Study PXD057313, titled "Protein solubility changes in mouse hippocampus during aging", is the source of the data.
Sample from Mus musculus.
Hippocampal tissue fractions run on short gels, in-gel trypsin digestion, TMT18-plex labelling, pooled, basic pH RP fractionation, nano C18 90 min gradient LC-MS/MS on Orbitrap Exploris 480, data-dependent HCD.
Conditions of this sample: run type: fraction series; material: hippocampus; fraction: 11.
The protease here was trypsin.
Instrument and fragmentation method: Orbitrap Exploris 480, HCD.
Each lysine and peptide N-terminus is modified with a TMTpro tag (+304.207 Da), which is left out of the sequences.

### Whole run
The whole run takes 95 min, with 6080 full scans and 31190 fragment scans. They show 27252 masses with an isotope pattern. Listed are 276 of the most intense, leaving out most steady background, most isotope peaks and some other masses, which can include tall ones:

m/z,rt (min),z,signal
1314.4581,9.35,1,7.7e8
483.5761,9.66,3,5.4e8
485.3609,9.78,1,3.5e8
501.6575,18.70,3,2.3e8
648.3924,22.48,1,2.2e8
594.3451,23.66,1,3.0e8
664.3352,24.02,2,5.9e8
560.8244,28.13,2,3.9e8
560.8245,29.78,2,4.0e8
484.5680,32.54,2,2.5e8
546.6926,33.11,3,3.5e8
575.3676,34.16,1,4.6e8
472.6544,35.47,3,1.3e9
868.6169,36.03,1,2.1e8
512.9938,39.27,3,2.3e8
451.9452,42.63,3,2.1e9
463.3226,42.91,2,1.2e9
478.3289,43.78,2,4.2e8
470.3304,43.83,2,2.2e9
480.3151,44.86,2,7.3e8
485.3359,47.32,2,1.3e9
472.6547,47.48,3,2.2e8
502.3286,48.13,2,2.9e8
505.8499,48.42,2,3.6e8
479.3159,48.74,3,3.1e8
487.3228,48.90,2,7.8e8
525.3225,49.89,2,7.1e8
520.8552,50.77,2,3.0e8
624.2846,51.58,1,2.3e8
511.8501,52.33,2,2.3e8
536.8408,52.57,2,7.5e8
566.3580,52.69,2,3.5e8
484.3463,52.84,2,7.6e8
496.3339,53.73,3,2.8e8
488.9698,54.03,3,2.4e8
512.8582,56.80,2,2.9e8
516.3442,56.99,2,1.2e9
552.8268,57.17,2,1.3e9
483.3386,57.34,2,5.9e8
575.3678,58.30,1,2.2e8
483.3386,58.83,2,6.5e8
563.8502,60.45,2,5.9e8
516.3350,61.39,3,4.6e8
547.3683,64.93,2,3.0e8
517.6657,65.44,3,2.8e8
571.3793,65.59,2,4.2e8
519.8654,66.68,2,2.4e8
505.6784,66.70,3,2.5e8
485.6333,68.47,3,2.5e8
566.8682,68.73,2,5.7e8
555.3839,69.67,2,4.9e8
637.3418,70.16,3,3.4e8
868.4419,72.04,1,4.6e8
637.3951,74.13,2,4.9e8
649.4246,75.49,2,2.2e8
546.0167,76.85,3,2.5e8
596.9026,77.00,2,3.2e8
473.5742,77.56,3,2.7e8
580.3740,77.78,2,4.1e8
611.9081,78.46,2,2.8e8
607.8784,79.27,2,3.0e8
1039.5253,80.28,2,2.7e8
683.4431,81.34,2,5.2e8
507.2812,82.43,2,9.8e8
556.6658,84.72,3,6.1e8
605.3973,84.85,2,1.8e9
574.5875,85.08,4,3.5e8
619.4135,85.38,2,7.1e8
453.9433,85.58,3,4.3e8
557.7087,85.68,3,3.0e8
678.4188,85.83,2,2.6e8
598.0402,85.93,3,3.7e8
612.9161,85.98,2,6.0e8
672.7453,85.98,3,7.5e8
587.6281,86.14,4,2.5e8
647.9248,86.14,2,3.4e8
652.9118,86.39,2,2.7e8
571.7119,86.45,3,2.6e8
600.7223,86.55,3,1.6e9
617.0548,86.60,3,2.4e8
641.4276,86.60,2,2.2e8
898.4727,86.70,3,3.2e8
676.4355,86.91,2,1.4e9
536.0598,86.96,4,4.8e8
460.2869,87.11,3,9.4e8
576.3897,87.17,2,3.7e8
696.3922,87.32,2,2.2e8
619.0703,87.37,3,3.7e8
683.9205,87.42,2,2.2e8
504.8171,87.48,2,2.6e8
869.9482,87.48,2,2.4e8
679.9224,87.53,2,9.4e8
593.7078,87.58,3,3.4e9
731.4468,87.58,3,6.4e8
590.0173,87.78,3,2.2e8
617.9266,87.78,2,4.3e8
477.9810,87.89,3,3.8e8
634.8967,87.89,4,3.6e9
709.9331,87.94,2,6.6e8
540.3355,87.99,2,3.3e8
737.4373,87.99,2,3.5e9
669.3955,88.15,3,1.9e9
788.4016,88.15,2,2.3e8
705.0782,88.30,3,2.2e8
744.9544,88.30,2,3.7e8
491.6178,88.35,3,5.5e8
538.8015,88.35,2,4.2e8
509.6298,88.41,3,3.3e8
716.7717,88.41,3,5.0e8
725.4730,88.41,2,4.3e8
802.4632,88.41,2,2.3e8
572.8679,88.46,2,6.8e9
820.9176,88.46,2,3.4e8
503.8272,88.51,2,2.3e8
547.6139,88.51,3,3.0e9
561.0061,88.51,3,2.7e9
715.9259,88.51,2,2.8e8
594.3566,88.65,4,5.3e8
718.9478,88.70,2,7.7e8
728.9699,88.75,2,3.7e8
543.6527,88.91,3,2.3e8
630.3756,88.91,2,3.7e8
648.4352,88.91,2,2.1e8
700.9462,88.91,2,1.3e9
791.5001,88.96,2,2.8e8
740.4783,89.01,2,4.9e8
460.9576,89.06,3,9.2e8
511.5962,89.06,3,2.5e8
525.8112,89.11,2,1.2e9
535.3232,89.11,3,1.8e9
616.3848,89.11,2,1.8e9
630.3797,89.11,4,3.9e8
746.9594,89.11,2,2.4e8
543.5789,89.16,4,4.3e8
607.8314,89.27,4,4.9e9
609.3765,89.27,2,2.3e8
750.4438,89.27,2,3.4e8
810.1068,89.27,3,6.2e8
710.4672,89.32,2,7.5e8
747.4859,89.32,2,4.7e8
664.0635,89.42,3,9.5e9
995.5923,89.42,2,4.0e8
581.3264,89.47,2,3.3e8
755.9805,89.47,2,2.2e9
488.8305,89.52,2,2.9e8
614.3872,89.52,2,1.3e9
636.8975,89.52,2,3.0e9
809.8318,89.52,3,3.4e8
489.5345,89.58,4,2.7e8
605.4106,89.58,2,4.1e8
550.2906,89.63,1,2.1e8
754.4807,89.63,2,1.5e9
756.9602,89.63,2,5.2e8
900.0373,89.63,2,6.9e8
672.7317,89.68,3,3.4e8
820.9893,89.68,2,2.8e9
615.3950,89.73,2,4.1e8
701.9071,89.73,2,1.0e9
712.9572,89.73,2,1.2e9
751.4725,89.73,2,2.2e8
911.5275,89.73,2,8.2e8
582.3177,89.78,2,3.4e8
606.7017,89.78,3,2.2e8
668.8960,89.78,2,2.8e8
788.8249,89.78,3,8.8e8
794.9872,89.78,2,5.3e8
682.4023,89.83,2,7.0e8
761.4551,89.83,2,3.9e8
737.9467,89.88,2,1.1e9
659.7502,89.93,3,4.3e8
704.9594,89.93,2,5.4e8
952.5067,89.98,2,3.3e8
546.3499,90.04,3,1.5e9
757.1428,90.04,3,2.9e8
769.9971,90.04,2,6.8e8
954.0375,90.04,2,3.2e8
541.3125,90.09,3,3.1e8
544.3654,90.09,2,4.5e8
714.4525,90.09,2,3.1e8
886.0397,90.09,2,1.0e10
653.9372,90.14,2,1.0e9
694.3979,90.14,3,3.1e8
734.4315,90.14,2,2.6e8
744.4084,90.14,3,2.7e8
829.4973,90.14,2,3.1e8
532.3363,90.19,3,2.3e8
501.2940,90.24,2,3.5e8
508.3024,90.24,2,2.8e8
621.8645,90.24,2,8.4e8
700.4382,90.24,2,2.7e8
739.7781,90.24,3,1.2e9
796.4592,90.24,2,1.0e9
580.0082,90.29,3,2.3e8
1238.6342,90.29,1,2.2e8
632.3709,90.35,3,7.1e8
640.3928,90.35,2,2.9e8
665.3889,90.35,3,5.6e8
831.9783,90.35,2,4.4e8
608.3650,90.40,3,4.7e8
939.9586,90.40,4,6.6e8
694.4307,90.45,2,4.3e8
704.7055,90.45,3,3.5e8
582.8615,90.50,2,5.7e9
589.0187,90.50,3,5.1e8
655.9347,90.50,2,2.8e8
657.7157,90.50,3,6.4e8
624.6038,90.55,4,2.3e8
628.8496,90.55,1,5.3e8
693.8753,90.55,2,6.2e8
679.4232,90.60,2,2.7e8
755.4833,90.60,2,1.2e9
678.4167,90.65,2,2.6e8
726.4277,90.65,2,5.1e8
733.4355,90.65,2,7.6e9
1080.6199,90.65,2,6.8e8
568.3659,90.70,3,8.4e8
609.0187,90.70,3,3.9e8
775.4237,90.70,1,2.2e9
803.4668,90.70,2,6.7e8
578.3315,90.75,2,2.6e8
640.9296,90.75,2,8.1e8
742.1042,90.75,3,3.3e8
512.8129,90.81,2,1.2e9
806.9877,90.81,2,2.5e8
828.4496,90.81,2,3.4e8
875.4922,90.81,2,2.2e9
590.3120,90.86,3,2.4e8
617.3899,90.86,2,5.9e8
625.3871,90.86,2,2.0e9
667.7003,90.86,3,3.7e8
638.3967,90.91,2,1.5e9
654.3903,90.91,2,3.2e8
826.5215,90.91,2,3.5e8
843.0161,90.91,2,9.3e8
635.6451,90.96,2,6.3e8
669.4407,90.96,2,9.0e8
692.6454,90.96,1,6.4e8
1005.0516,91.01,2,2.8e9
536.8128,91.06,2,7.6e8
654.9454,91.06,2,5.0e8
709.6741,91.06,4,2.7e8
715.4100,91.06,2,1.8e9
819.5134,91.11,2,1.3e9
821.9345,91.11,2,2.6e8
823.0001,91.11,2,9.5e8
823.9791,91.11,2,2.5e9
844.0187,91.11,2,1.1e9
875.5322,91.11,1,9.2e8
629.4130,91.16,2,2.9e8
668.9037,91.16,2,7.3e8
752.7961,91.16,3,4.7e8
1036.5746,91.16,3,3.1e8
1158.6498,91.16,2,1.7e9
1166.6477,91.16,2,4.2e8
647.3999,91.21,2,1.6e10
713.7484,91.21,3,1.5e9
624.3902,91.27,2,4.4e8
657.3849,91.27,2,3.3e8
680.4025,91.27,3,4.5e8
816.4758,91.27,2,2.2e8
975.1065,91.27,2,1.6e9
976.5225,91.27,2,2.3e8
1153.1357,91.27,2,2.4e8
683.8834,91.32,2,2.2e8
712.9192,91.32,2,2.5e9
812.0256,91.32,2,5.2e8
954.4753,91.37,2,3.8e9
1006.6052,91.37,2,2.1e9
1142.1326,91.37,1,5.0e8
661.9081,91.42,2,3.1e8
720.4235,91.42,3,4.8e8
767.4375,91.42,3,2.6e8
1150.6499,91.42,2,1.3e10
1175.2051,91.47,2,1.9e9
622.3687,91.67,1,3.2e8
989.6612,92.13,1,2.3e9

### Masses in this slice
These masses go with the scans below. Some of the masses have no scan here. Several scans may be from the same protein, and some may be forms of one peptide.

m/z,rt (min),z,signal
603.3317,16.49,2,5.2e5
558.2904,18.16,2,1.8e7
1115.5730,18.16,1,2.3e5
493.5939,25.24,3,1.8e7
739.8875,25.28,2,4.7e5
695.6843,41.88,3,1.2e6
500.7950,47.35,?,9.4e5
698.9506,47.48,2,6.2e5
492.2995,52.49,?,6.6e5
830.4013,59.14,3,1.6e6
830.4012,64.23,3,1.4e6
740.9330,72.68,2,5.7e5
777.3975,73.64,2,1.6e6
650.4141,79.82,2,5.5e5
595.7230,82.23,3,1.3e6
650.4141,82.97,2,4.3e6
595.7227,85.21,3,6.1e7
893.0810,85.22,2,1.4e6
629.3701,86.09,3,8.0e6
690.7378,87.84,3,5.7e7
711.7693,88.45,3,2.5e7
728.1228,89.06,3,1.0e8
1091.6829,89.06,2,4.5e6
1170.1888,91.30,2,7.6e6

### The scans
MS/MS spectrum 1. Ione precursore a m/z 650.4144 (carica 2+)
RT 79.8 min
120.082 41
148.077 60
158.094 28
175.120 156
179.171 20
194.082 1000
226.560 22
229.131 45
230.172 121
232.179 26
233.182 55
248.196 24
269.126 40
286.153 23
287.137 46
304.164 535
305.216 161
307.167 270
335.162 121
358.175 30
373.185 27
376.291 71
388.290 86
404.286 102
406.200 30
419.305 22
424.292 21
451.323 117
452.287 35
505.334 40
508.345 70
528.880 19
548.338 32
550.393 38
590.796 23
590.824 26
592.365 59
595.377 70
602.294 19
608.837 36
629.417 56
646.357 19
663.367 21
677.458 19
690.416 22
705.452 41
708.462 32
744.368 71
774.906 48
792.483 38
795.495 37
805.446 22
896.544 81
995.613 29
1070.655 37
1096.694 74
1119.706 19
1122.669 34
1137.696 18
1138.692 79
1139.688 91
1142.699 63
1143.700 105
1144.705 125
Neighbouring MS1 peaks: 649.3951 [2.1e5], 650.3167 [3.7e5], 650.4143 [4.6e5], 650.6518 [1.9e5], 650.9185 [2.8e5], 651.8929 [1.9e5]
Ions assigned:
tag ion 305.216
y1 451.323
b1 404.286
y6 896.544
a1 376.291
y2 508.345
y3 595.377
b3 592.365
b4 705.452
b2 505.334
b5 792.483
y5 795.495
y4 708.462
a4 677.458
ID: VTSLSGK
Estimated confidence: 90%
Next best: n/a
Protein: Semaphorin-4F (Sema4f, Q9Z123)

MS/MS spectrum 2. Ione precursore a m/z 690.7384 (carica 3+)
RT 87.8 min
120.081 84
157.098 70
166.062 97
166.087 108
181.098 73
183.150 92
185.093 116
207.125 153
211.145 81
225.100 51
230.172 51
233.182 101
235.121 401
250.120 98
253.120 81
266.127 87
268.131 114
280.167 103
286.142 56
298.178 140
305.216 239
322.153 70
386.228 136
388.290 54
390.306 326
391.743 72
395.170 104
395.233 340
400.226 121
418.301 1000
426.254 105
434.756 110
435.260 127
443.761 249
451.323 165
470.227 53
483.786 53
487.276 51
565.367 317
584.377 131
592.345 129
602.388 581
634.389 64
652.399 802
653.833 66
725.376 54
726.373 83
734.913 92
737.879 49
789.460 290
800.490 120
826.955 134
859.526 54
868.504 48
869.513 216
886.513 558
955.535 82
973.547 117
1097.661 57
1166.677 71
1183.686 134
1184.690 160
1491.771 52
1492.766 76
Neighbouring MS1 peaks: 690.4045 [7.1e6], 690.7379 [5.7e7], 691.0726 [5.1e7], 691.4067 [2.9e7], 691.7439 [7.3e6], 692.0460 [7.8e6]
Ions assigned:
b1 418.301
y3 652.399
b3 602.388
y5 886.513
internal-PH 235.121
y4^2 395.233
a1 390.306
y2 565.367
y4 789.460
y5^2 443.761
tag ion 305.216
b6-18 869.513
y1 451.323
b9 1184.690
internal-PH-28 207.125
internal-SPL 298.178
y4-18^2 386.228
y13^2 826.955
y8 1183.686
b3-18 584.377
y8^2 592.345
b5 800.490
y6 973.547
internal-PS 185.093
internal-SPT-18 268.131
y5-18^2 434.756
internal-SPL-18 280.167
internal-PL-28 183.150
y11^2 734.913
y6-18 955.535
internal-PL 211.145
b9-18 1166.677
internal-PS-28 157.098
internal-SPH 322.153
y3-18 634.389
b8 1097.661
internal-SPT 286.142
internal-PSPTS 470.227
internal-HS 225.100
y6^2 487.276
y5-18 868.504
ID: LPSPTSPLSPHSNK
Estimated confidence: 99%
Next best: n/a
Protein: Protein piccolo (Pclo, Q9QYX7)

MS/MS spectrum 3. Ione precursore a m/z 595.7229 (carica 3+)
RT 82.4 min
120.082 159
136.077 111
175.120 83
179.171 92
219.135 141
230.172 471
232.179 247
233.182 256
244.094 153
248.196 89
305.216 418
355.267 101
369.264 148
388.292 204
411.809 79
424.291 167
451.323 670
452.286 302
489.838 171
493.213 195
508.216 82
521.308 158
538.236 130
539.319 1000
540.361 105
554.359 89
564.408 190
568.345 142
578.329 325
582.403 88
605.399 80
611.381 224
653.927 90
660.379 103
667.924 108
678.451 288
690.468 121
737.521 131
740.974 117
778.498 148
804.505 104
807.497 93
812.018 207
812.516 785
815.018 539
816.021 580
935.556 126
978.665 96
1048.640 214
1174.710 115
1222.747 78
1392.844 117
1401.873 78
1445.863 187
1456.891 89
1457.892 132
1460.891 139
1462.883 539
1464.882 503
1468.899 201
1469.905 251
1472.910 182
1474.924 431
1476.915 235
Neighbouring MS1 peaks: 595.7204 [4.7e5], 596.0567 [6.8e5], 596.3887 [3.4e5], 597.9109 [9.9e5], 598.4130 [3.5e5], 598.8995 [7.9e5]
Ions assigned:
y1 451.323
tag ion 305.216
y3 678.451
b5^2 611.381
y6 1048.640
y2 564.408
b3^2 489.838
b1^2 369.264
b1 737.521
y5 935.556
b6^2 667.924
b3 978.665
y4 807.497
b4^2 554.359
ID: KLQENLK
Estimated confidence: 99%
Next best: n/a
Protein: (E3-independent) E2 ubiquitin-conjugating enzyme UBE2O (Ube2o, Q6ZPJ3)

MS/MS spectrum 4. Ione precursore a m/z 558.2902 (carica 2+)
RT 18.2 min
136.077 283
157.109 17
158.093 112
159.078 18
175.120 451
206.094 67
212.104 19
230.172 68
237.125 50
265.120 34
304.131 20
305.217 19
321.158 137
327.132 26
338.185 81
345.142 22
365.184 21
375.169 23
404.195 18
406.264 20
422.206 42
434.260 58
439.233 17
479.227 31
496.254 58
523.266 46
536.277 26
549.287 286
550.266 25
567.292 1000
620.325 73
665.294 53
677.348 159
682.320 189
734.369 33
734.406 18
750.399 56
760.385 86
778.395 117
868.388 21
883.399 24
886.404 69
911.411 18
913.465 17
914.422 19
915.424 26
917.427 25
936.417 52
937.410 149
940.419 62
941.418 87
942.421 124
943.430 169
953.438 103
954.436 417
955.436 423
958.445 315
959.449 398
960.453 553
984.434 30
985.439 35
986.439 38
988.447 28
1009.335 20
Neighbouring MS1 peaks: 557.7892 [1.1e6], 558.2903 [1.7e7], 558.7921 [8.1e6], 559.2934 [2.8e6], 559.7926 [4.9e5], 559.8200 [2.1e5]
Ions assigned:
y5 567.292
y1 175.120
b2 549.287
imm. Y 136.077
y6 682.320
b4 677.348
y2-17 321.158
b5 778.395
y1-17 158.093
b5-18 760.385
y2 338.185
b3 620.325
y4 496.254
b1 434.260
a5 750.399
y6-17 665.294
internal-TY-28 237.125
y3-17 422.206
internal-TY 265.120
y4-17 479.227
y5-17 550.266
internal-DAGT 345.142
a1 406.264
tag ion 305.217
internal-GT 159.078
y1-18 157.109
y3 439.233
ID: EDAGTYR
Estimated confidence: 99%
Next best: n/a
Protein: Intercellular adhesion molecule 5 (Icam5, Q60625)

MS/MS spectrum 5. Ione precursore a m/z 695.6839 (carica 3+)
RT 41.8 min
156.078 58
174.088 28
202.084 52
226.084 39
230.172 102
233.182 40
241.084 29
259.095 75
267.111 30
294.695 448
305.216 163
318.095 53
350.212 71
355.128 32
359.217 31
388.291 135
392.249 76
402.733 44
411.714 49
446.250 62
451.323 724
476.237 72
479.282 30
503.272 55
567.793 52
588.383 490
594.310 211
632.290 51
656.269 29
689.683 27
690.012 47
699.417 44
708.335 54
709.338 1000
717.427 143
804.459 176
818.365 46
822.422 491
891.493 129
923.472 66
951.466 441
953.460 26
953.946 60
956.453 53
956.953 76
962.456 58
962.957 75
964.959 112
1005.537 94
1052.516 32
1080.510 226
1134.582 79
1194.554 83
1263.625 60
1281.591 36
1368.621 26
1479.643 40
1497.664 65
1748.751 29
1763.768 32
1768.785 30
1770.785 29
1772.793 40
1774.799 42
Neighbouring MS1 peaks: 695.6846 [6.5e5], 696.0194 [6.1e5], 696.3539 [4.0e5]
Ions assigned:
b4 709.338
y1 451.323
b5 822.422
y2 588.383
y2^2 294.695
b6 951.466
b7 1080.510
b3 594.310
y4 804.459
tag ion 305.216
y3 717.427
y5 891.493
y6 1005.537
b8 1194.554
y7 1134.582
b1 392.249
internal-EE 259.095
y3-18^2 350.212
a6 923.472
b11 1497.664
y5^2 446.250
y8 1263.625
y6^2 503.272
internal-SDD 318.095
internal-NS 202.084
y7^2 567.793
precursor-17^3 690.012
y3-18 699.417
y4^2 402.733
b11-18 1479.643
b9 1281.591
a7 1052.516
y3^2 359.217
internal-EH 267.111
b2 479.282
internal-EE-18 241.084
internal-NS-28 174.088
precursor-18^3 689.683
b10 1368.621
ID: SSDDLEENSSEHK
Estimated confidence: 99%
Next best: n/a
Protein: Calmin (Clmn, Q8C5W0)

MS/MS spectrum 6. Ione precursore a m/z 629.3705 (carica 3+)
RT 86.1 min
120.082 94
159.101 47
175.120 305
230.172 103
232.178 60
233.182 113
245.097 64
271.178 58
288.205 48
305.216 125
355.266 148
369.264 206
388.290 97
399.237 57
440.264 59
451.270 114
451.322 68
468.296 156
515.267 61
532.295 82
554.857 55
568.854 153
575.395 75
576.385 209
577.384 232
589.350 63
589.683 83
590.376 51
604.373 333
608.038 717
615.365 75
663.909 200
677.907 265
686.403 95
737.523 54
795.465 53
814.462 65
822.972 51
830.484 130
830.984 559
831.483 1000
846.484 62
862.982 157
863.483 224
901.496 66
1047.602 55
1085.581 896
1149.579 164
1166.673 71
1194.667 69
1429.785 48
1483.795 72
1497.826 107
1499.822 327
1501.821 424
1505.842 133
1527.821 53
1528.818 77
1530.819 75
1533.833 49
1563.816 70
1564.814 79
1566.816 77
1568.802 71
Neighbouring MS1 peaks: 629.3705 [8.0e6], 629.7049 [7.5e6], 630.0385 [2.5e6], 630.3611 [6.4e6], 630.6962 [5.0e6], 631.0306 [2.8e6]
Ions assigned:
y10-64 1085.581
precursor-64^3 608.038
b6^2 604.373
y1 175.120
b7^2 677.907
b1^2 369.264
y10 1149.579
y4-64 468.296
b5^2 568.854
tag ion 305.216
y6-64 686.403
imm. F 120.082
y4 532.295
y5-64 615.365
y8-64 901.496
y7-64 814.462
y4-17 515.267
y2-17 271.178
b1 737.523
y2 288.205
ID: KPSSQAFPM[Oxidation]IR
Estimated confidence: 99%
Next best: n/a
Protein: Protein piccolo (Pclo, Q9QYX7)

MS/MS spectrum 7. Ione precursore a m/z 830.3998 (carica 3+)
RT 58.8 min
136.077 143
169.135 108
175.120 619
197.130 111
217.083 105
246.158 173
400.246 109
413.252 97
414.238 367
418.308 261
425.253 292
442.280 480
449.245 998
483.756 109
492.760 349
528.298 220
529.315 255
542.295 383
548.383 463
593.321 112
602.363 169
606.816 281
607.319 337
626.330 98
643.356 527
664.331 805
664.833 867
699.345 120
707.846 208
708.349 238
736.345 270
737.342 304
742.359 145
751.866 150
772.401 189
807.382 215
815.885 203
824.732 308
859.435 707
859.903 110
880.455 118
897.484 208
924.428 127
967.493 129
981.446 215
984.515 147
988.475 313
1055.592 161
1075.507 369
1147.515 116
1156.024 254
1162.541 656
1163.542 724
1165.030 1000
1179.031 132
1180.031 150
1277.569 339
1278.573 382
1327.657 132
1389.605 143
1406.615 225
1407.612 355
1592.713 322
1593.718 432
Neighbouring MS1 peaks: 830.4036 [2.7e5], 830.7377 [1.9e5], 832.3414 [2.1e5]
Ions assigned:
b5^2 449.245
b9^2 isotope 664.833
b9^2 664.331
y11 isotope 1163.542
y8 859.435
y11 1162.541
y1 175.120
y6 643.356
y4 442.280
y15 isotope 1593.718
b7^2 542.295
y12 isotope 1278.573
y10 1075.507
y13 isotope 1407.612
b6^2 492.760
y12 1277.569
b8^2 isotope 607.319
y15 1592.713
y9 988.475
precursor-17^3 824.732
y4-17 425.253
b8^2 606.816
y5 529.315
b10^2 isotope 708.349
y13 1406.615
b5 897.484
b10^2 707.846
b12^2 815.885
y7 772.401
y2 246.158
b3-17 602.363
b6 984.515
b11-18^2 742.359
imm. Y 136.077
b9 1327.657
b6-17 967.493
b5-17 880.455
internal-PV 197.130
b6-18^2 483.756
internal-PV-28 169.135
internal-SE 217.083
y6-17 626.330
ID: RASYDSVEDSSESENSPVAR
Estimated confidence: 99%
Next best: n/a
Protein: Protein piccolo (Pclo, Q9QYX7)

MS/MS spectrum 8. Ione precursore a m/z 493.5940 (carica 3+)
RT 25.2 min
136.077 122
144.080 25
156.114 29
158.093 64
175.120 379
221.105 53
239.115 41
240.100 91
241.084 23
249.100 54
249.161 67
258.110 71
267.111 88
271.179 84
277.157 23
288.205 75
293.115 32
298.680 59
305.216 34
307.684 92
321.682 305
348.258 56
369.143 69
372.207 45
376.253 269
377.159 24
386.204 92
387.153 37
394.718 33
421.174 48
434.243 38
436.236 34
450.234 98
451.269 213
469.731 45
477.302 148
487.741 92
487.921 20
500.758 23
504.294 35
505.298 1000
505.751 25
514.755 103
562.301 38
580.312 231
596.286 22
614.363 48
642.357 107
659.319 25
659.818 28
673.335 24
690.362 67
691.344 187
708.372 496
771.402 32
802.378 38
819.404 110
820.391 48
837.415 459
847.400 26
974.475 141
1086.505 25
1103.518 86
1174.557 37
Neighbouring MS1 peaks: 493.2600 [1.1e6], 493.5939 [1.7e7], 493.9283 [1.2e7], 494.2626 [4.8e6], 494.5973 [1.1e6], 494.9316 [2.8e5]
Ions assigned:
b2 505.298
y5 708.372
y6 837.415
y1 175.120
b3^2 321.682
b1 376.253
y4 580.312
y3 451.269
y5-17 691.344
a2 477.302
y7 974.475
imm. Y 136.077
y6-18 819.404
b3 642.357
b6^2 514.755
b5^2 450.234
b4^2 386.204
y7^2 487.741
internal-EQ-18 240.100
internal-EH 267.111
y8 1103.518
y2-17 271.179
y2 288.205
internal-EQ 258.110
internal-EQE-18 369.143
internal-YI-28 249.161
y5-18 690.362
y1-17 158.093
a1 348.258
internal-EH-18 249.100
y6-17 820.391
a3 614.363
internal-QEY 421.174
internal-EH-28 239.115
y4-18 562.301
y3-17 434.243
internal-EQE 387.153
tag ion 305.216
internal-EY 293.115
b4 771.402
b6-18^2 505.751
internal-YI 277.157
b7^2 596.286
precursor-17^3 487.921
ID: AEHEQEYIR
Estimated confidence: 99%
Next best: n/a
Protein: non-specific serine/threonine protein kinase (Tnik, B2RQ80)

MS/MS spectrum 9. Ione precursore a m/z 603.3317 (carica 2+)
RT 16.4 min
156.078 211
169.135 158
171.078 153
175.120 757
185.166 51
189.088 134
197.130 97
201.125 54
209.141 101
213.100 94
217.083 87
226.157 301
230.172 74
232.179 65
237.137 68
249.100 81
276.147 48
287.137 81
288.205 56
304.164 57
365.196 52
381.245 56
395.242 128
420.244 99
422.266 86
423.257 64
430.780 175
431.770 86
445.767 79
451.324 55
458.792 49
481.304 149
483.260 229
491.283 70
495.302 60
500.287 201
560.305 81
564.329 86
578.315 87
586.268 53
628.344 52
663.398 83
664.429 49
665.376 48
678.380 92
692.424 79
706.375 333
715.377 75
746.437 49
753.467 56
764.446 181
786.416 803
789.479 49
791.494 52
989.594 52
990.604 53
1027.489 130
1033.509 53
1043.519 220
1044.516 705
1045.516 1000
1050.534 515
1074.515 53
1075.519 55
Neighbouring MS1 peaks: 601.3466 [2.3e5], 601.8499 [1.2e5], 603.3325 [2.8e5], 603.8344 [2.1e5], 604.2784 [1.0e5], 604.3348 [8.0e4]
Ions assigned:
y7 786.416
y1 175.120
b4 706.375
y4-17 483.260
y4 500.287
b1 420.244
a4 678.380
b3 578.315
y2-17 287.137
b3-18 560.305
y6 715.377
b2 491.283
y2 304.164
y5 628.344
ID: DASQPVER
Estimated confidence: 99%
Next best: n/a
Protein: GATOR2 complex protein WDR24 (Wdr24, Q8CFJ9)

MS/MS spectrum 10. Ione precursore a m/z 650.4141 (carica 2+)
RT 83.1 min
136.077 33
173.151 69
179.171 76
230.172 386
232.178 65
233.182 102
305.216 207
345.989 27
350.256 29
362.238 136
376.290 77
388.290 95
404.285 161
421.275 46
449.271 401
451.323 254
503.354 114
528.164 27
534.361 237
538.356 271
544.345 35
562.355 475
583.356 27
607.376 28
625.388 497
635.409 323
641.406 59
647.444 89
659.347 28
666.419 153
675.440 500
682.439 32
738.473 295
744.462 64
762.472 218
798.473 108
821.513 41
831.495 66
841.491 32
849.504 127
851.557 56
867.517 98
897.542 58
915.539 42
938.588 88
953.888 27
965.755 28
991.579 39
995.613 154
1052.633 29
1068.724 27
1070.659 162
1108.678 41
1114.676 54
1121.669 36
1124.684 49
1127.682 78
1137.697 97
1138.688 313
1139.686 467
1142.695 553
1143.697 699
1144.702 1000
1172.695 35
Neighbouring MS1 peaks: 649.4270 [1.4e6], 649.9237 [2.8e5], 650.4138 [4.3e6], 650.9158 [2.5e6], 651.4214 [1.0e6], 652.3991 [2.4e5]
Ions assigned:
b4 675.440
y3 625.388
b3 562.355
b2 449.271
y4 738.473
y2 538.356
y1 451.323
a3 534.361
b5 762.472
tag ion 305.216
b1 362.238
b6 849.504
a4 647.444
y6 938.588
b6-18 831.495
b5-18 744.462
precursor-18^2 641.406
y5 851.557
a2 421.275
a6 821.513
b3-18 544.345
y3-18 607.376
ID: GSILSSK
Estimated confidence: 80%
Next best: GSLLSSK [20%]
Mass alone cannot separate the I and L versions.
Protein: aldose reductase (Akr1b10, Q8BIV6) (or a close relative)

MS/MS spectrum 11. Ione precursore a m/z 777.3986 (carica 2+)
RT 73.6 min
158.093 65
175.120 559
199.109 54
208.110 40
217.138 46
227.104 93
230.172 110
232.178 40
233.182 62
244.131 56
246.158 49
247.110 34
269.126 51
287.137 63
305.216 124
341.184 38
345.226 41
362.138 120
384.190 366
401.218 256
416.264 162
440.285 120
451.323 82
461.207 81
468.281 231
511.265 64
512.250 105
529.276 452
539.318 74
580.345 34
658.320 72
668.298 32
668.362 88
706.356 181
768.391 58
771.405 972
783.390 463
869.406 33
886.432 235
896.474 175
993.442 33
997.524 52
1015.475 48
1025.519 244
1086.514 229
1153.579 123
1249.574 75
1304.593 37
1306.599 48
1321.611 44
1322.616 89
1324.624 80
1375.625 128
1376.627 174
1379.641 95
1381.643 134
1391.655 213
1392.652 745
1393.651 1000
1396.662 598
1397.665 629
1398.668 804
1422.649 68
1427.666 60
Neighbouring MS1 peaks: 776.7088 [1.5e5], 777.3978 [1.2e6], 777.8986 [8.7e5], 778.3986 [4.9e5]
Ions assigned:
y6 771.405
y1 175.120
b4 783.390
y4 529.276
y3-17 384.190
y3 401.218
b6 1025.519
y7 886.432
b1 468.281
y9 1086.514
b5 896.474
tag ion 305.216
b7 1153.579
a1 440.285
y4-17 512.250
internal-PE 227.104
b3 668.362
b2 539.318
y5 658.320
y1-17 158.093
y4-18 511.265
y2-17 287.137
precursor-18^2 768.391
internal-PE-28 199.109
a6 997.524
y8 1015.475
y7-17 869.406
ID: YAEDLEQPER
Estimated confidence: 99%
Next best: n/a
Protein: SAM and SH3 domain-containing protein 1 (Sash1, P59808)

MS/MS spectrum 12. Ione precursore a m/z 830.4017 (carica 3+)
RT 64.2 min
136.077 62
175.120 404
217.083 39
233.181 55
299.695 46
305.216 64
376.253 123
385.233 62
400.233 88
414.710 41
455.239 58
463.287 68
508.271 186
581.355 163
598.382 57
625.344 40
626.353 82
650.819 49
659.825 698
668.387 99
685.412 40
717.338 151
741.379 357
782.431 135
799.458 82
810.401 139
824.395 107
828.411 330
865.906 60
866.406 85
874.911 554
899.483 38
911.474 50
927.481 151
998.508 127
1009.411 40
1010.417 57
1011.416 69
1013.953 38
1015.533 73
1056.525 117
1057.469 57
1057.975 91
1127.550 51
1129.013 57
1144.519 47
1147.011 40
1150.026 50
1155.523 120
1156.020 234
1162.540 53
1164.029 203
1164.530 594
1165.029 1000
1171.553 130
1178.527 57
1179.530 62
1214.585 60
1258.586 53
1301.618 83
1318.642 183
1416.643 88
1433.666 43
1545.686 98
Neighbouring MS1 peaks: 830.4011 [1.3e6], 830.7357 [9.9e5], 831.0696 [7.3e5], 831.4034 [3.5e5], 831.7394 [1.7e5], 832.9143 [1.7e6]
Ions assigned:
y12^2 659.825
y16^2 874.911
y1 175.120
b4 741.379
b5 828.411
y9^2 508.271
y12 1318.642
y5-17 581.355
b6 927.481
y13^2 717.338
b5-18 810.401
y7-17 782.431
b8 1171.553
y9-17 998.508
b1 376.253
b7 1056.525
precursor-18^3 824.395
y6-17 668.387
y14-17 1545.686
y19^2 isotope 1057.975
y7^2 400.233
y13-17 1416.643
y16-17^2 866.406
y12-17 1301.618
b3 626.353
y7 799.458
y9 1015.533
b2 463.287
tag ion 305.216
y3-17 385.233
imm. Y 136.077
y11-17 1214.585
y16-18^2 865.906
y5 598.382
y19^2 1057.469
b9 1258.586
y10-17 1127.550
y8-17 911.474
y12-18^2 650.819
y5^2 299.695
y13 1433.666
y6 685.412
internal-SE 217.083
a6 899.483
y18^2 1013.953
ID: ASYDSVEDSSESENSPVARR
Estimated confidence: 99%
Next best: n/a
Protein: Protein piccolo (Pclo, Q9QYX7)

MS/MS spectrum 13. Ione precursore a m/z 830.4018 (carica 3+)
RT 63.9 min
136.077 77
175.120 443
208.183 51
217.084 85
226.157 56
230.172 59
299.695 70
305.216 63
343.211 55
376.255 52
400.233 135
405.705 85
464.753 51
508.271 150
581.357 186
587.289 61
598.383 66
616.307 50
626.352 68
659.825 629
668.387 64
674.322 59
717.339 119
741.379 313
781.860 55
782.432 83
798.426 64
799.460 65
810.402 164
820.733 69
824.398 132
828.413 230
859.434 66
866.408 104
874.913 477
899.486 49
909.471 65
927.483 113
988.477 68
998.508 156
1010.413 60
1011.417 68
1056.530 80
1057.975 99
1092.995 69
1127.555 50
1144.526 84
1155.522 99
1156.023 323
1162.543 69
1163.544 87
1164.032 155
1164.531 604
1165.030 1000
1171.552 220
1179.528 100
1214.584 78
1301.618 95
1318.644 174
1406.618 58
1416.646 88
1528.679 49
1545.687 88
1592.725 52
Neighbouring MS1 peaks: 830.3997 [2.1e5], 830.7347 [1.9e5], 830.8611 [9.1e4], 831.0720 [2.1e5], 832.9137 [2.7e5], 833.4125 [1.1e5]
The same precursor as scan 12 and at about the same time. The peaks in common include that scan's y5^2, y7, y7^2, y9^2, y12, y12^2, y13^2 and y16^2.
Ions assigned:
y12^2 659.825
y16^2 874.913
y1 175.120
b4 741.379
b5 828.413
b8 1171.552
y5-17 581.357
y12 1318.644
b5-18 810.402
y9-17 998.508
y9^2 508.271
y7^2 400.233
precursor-18^3 824.398
y13^2 717.339
b6 927.483
y12-17 1301.618
y14-17 1545.687
y13-17 1416.646
internal-SE 217.084
y7-17 782.432
b7 1056.530
y11-17 1214.584
imm. Y 136.077
y5^2 299.695
b3 626.352
y5 598.383
y7 799.460
b6-18 909.471
y6-17 668.387
tag ion 305.216
y6^2 343.211
y14^2 781.860
b1 376.255
y8^2 464.753
y11^2 616.307
y10-17 1127.555
a6 899.486
ID: ASYDSVEDSSESENSPVARR
Estimated confidence: 99%
Next best: n/a
Protein: Protein piccolo (Pclo, Q9QYX7)

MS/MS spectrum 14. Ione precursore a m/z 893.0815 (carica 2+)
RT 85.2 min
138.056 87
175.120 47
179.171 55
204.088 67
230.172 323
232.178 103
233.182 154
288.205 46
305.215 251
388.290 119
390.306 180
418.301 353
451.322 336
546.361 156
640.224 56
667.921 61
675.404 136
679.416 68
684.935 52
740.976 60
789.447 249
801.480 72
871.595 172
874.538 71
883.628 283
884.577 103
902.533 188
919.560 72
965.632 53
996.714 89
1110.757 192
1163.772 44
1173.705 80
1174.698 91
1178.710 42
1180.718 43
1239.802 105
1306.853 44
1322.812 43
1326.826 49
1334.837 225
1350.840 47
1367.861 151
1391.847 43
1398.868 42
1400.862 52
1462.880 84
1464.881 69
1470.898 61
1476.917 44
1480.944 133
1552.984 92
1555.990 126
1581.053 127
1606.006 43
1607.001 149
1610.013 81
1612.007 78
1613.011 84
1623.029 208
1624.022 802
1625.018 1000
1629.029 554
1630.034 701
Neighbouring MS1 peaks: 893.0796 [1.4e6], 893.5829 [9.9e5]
Ions assigned:
b1 418.301
y1 451.322
y2 883.628
tag ion 305.215
b4 789.447
b6 1334.837
y4 1110.757
b5 902.533
a1 390.306
b2 546.361
y6 1367.861
b3 675.404
y5 1239.802
y3 996.714
a5 874.538
b6^2 667.921
y6-17 1350.840
ID: LQENLKK
Estimated confidence: 90%
Next best: IQENLKK [10%]
Mass alone cannot separate the I and L versions.
Protein: (E3-independent) E2 ubiquitin-conjugating enzyme UBE2O (Ube2o, Q6ZPJ3) (or a close relative)

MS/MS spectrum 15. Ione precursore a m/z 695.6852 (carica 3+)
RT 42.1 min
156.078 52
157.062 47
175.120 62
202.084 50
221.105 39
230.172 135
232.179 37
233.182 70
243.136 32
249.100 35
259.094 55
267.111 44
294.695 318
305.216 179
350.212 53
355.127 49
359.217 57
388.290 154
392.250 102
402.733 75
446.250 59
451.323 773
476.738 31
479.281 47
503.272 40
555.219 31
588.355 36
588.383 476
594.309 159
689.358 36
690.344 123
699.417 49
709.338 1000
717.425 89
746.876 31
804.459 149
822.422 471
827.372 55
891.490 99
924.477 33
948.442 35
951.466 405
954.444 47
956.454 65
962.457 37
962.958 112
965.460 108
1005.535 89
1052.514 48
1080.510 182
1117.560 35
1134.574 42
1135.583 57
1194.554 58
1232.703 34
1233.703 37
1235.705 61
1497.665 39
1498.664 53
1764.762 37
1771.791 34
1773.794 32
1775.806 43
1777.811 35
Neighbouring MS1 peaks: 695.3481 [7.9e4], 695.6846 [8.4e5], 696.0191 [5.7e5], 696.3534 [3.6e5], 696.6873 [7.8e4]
Same precursor as scan 5 and at about the same time. The peaks in common include scan 5's y3^2, y4, y4^2, y5, y5^2, y6, y6^2 and y7.
Ions assigned:
b4 709.338
y1 451.323
y2 588.383
b5 822.422
b6 951.466
y2^2 294.695
b7 1080.510
tag ion 305.216
b3 594.309
y4 804.459
b1 392.250
y5 891.490
y3 717.425
y6 1005.535
y4^2 402.733
y5^2 446.250
b8 1194.554
y3^2 359.217
y7 isotope 1135.583
internal-EE 259.094
y3-18^2 350.212
b11 isotope 1498.664
internal-NS 202.084
y3-18 699.417
a7 1052.514
b2 479.281
internal-EH 267.111
y7 1134.574
y6^2 503.272
b11 1497.665
y7-17 1117.560
internal-EH-18 249.100
internal-LE 243.136
ID: SSDDLEENSSEHK
Estimated confidence: 99%
Next best: n/a
Protein: Calmin (Clmn, Q8C5W0)

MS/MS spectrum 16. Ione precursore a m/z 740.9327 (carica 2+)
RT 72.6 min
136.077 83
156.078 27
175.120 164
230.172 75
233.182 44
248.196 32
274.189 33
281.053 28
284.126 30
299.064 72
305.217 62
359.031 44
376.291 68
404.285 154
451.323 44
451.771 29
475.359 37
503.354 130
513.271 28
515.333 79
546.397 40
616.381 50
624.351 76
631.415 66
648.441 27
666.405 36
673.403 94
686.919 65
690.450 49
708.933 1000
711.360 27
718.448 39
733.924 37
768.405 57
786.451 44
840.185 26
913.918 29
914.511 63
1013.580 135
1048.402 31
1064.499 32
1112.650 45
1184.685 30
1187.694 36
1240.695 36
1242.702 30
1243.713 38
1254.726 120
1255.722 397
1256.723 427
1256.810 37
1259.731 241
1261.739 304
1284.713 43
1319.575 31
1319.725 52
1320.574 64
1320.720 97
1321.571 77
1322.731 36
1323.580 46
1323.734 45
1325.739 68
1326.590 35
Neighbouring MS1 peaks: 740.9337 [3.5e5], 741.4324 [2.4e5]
Ions assigned:
precursor-64^2 708.933
y1 175.120
b1 404.285
y9-64 1013.580
b2 503.354
y4 515.333
a1 376.291
b3 631.415
y8-64 914.511
tag ion 305.217
y5 616.381
a4 690.450
y7-64 786.451
b4 718.448
a2 475.359
y2 274.189
ID: VVQSM[Oxidation]TQLVR
Estimated confidence: 90%
Next best: n/a
Protein: (E3-independent) E2 ubiquitin-conjugating enzyme UBE2O (Ube2o, Q6ZPJ3)

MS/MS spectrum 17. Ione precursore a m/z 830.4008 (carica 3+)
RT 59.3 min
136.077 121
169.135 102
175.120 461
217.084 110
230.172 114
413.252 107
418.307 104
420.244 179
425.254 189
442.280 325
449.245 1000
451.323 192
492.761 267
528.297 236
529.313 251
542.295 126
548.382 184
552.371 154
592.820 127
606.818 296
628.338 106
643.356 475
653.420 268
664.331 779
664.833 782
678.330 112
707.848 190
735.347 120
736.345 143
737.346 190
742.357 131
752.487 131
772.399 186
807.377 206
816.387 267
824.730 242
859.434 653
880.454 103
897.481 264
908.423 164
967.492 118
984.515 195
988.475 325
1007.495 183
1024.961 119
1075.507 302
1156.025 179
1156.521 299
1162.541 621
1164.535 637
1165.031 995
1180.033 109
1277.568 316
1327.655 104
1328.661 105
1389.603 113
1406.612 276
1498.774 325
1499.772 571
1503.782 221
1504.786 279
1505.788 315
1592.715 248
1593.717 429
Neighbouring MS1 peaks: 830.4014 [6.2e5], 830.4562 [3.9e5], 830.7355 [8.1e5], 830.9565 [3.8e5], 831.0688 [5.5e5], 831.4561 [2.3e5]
The same precursor as scan 7. The peaks in common include that scan's y7, y8, y9, y10, y11, y12, y13 and y15.
Ions assigned:
b5^2 449.245
b9^2 isotope 664.833
b9^2 664.331
y8 859.434
y11 1162.541
y6 643.356
y1 175.120
y15 isotope 1593.717
y4 442.280
y9 988.475
y12 1277.568
y10 1075.507
b8^2 606.818
y13 1406.612
b6^2 492.761
b5 897.481
y5 529.313
y15 1592.715
precursor-17^3 824.730
b12-17^2 807.377
b6 984.515
b10^2 707.848
y4-17 425.254
y7 772.399
b11-18^2 742.357
b7^2 542.295
imm. Y 136.077
b6-17 967.492
internal-SE 217.084
b9 isotope 1328.661
b9 1327.655
b5-17 880.454
ID: RASYDSVEDSSESENSPVAR
Estimated confidence: 99%
Next best: n/a
Protein: Protein piccolo (Pclo, Q9QYX7)
Apparently also in the isolation window: DEEETVTTK, charge 2, m/z 830.46; its peaks: y1 451.323, y2 552.371, y3 653.420, b3 678.330, y4 752.487, b5 908.423, b6 1007.495

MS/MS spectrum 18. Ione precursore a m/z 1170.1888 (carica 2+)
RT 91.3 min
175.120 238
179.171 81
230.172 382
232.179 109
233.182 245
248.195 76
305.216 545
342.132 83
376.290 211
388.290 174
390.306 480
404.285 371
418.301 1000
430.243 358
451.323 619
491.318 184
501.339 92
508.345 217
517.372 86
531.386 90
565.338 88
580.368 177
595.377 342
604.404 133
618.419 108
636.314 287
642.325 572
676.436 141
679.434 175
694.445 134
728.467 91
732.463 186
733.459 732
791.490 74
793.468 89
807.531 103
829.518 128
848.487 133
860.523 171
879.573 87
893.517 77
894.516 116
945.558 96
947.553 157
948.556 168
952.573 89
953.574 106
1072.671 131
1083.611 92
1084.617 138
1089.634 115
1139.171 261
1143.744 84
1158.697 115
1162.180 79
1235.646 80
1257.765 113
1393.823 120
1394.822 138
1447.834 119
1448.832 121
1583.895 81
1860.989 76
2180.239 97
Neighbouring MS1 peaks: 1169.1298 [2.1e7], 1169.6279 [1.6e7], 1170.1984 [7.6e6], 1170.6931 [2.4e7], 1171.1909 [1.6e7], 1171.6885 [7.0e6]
Ions assigned:
y1 451.323
tag ion 305.216
b1 404.285
a1 376.290
b4 732.463
b2 491.318
y2 580.368
y3 679.434
b5 860.523
b6 isotope 948.556
b6 947.553
b3 604.404
y6 isotope 953.574
y7 1083.611
y6 952.573
ID: VSLQQSPLVMSSVVEK
Estimated confidence: 99%
Next best: n/a
Protein: Protein piccolo (Pclo, Q9QYX7)

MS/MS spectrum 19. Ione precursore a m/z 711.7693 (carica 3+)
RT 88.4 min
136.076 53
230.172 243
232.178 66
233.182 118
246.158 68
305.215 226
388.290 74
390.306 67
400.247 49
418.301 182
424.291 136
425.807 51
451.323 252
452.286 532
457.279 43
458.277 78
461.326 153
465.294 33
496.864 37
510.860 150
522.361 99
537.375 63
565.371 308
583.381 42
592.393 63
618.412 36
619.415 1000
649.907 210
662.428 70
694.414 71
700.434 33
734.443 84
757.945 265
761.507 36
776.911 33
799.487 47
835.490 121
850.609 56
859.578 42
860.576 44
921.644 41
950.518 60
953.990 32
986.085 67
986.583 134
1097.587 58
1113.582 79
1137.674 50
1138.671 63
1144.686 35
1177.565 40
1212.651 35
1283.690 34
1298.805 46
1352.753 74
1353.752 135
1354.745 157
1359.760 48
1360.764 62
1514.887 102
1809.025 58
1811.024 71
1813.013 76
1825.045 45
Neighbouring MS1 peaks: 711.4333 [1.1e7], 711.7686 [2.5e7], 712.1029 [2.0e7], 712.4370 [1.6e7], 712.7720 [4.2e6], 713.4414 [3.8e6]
Ions assigned:
y3 619.415
b8^2 757.945
y1 451.323
tag ion 305.215
b6^2 649.907
b1 418.301
b3^2 461.326
b4^2 510.860
y5 835.490
b8 1514.887
y2 522.361
y4 734.443
y7 1113.582
a1 390.306
b5^2 592.393
y6 950.518
b2 850.609
imm. Y 136.076
b2^2 425.807
b6 1298.805
b5-18^2 583.381
b3 921.644
y8 1212.651
y9 1283.690
b7^2 700.434
ID: IKAVYDTDPAK
Estimated confidence: 99%
Next best: n/a
Protein: Glycolipid transfer protein (Gltp, Q9JL62)

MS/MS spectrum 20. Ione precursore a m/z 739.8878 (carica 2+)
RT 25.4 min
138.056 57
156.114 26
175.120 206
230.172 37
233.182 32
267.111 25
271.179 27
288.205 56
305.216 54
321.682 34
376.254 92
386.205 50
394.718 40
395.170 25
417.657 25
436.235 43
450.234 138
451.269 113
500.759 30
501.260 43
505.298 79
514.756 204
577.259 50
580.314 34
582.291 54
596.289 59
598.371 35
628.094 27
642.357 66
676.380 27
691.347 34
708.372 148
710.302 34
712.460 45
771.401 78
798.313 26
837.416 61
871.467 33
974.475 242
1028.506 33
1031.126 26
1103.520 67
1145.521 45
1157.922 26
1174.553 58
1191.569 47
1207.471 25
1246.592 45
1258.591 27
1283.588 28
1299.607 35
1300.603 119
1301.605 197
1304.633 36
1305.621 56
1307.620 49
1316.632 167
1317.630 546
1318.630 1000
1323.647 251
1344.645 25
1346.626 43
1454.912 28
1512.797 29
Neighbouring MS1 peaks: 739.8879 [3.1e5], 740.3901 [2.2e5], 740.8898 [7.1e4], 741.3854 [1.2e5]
The same neutral mass as scan 8, at another charge and at about the same time. Recurring here: scan 8's y1, y2, y3, y4, y5, y6, y7 and y8.
Ions assigned:
y7 974.475
y1 175.120
b6^2 514.756
y5 708.372
b5^2 450.234
y3 451.269
b1 376.254
b2 505.298
b4 771.401
y8 1103.520
b3 642.357
y6 837.416
b7^2 596.289
b7-17 1174.553
y2 288.205
tag ion 305.216
b4^2 386.205
b7 1191.569
y4 580.314
y5-17 691.347
b6 1028.506
y2-17 271.179
internal-HEQ 395.170
ID: AEHEQEYIR
Estimated confidence: 99%
Next best: n/a
Protein: non-specific serine/threonine protein kinase (Tnik, B2RQ80)

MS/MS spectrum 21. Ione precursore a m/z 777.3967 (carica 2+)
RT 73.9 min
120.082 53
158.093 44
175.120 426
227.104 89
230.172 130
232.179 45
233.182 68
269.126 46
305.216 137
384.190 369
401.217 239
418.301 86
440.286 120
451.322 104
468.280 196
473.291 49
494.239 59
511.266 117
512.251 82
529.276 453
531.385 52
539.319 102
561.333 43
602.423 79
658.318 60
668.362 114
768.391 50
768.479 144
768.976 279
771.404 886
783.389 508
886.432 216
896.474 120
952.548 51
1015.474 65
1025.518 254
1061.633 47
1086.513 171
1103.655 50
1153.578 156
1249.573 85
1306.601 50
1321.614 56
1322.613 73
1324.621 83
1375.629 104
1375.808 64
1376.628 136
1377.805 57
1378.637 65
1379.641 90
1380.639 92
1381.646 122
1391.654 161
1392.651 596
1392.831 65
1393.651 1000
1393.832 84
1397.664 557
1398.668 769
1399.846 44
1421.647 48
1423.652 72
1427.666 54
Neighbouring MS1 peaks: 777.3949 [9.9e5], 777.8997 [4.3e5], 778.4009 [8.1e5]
Same precursor as scan 11 and at about the same time. Recurring here: scan 11's y1, y3, y4, y5, y6, y7, y8 and y9.
Ions assigned:
y6 771.404
b4 783.389
y4 529.276
y1 175.120
y3-17 384.190
b6 1025.518
y3 401.217
y7 886.432
b1 468.280
y9 1086.513
b7 1153.578
tag ion 305.216
b5 896.474
a1 440.286
y4-18 511.266
b3 668.362
b2 539.319
internal-PE 227.104
y4-17 512.251
y8 1015.474
y5 658.318
precursor-18^2 768.391
y1-17 158.093
ID: YAEDLEQPER
Estimated confidence: 99%
Next best: n/a
Protein: SAM and SH3 domain-containing protein 1 (Sash1, P59808)

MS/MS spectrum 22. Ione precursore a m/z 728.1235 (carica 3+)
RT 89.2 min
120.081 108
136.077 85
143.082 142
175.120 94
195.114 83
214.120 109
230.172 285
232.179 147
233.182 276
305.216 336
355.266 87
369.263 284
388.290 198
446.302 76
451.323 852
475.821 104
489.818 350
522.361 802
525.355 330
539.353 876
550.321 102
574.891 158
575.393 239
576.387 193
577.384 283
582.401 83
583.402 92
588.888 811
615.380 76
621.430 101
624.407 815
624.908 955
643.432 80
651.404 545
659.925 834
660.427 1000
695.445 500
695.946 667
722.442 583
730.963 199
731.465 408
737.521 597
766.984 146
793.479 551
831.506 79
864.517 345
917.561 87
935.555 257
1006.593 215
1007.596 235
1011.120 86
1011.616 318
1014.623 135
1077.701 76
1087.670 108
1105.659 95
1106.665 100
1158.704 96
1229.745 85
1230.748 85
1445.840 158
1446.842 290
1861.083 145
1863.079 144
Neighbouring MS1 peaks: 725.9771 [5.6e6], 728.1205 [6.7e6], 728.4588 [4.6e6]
Ions assigned:
b8^2 isotope 660.427
b7^2 isotope 624.908
b5^2 539.353
y1 451.323
b8^2 659.925
b7^2 624.407
b6^2 588.888
y2 522.361
b9^2 isotope 695.946
b1 737.521
y4 722.442
y5 793.479
y3 651.404
b9^2 695.445
b4^2 489.818
y6 864.517
tag ion 305.216
b1^2 369.263
y7 935.555
y8 isotope 1007.596
y8 1006.593
b10^2 730.963
y13 1445.840
internal-AA 143.082
internal-AAA 214.120
y9 isotope 1106.665
y9 1105.659
b5 1077.701
b3^2 446.302
ID: KPGSVVAAAAAEAK
Estimated confidence: 99%
Next best: n/a
Protein: Isoform B of Methyl-CpG-binding protein 2 (Mecp2, Q9Z2D6-2) (or a close relative)

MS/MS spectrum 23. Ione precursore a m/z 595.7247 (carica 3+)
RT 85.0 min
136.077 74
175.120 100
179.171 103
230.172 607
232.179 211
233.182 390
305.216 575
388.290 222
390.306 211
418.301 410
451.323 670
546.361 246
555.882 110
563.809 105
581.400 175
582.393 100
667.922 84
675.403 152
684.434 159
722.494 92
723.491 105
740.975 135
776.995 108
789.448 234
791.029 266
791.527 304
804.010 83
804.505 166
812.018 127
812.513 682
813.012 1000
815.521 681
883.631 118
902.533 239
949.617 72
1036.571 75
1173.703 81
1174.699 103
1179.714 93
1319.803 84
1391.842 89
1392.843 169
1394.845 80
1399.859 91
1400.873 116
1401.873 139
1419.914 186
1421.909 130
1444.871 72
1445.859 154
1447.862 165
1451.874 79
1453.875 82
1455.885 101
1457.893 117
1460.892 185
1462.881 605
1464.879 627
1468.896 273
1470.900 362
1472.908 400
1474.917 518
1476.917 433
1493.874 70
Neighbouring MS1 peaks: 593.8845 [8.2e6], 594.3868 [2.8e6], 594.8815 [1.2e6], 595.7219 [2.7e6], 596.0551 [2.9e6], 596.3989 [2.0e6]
The same neutral mass as scan 14, in a different charge state and at about the same time. The peaks in common include that scan's b1, b2, b3, b4, b5, b6^2, y1 and y2.
Ions assigned:
y1 451.323
tag ion 305.216
b1 418.301
b2 546.361
b5 902.533
b4 789.448
a1 390.306
y6^2 684.434
b3 675.403
y2 883.631
y4^2 555.882
b6^2 667.922
ID: LQENLKK
Estimated confidence: 90%
Next best: IQENLKK [10%]
Mass alone cannot separate the I and L versions.
Protein: (E3-independent) E2 ubiquitin-conjugating enzyme UBE2O (Ube2o, Q6ZPJ3) (or a close relative)

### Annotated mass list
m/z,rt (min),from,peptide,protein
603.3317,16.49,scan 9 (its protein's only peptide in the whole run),DASQPVER,Wdr24 (rests on one peptide)
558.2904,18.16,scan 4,EDAGTYR,Icam5
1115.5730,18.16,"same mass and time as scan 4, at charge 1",EDAGTYR,Icam5
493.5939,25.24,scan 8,AEHEQEYIR,Tnik
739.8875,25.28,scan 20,AEHEQEYIR,Tnik
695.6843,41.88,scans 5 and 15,SSDDLEENSSEHK,Clmn
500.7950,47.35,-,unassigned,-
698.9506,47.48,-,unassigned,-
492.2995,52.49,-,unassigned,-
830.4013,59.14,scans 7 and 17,RASYDSVEDSSESENSPVAR,Pclo
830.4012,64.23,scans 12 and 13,ASYDSVEDSSESENSPVARR,Pclo
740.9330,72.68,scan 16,VVQSM[Oxidation]TQLVR,Ube2o
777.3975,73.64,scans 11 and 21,YAEDLEQPER,Sash1
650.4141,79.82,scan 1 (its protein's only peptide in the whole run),VTSLSGK,Sema4f (rests on one peptide)
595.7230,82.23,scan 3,KLQENLK,Ube2o
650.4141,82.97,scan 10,GSILSSK (I or L uncertain),Akr1b10 (or a close relative)
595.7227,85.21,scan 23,LQENLKK,Ube2o (or a close relative)
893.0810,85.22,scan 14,LQENLKK,Ube2o (or a close relative)
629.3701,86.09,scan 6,KPSSQAFPM[Oxidation]IR,Pclo
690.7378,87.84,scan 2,LPSPTSPLSPHSNK,Pclo
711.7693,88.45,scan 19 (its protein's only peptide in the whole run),IKAVYDTDPAK,Gltp (rests on one peptide)
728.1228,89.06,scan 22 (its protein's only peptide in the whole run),KPGSVVAAAAAEAK,Mecp2 (or a close relative) (rests on one peptide)
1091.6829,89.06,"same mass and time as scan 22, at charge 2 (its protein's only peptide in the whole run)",KPGSVVAAAAAEAK,Mecp2 (or a close relative) (rests on one peptide)
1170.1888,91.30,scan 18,VSLQQSPLVMSSVVEK,Pclo

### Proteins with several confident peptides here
- Scans 2, 6, 7, 12, 13, 17 and 18: 5 peptides of Protein piccolo (Pclo, Q9QYX7). These scans cover residues 1442-1462, 2487-2500, 2766-2776 and 4559-4574 of its 5068 residues.
- Scans 3, 14, 16 and 23: 3 peptides of (E3-independent) E2 ubiquitin-conjugating enzyme UBE2O (Ube2o, Q6ZPJ3). These scans cover residues 856-863 and 1105-1114 of its 1288 residues. 1 of the peptides could also come from a close relative.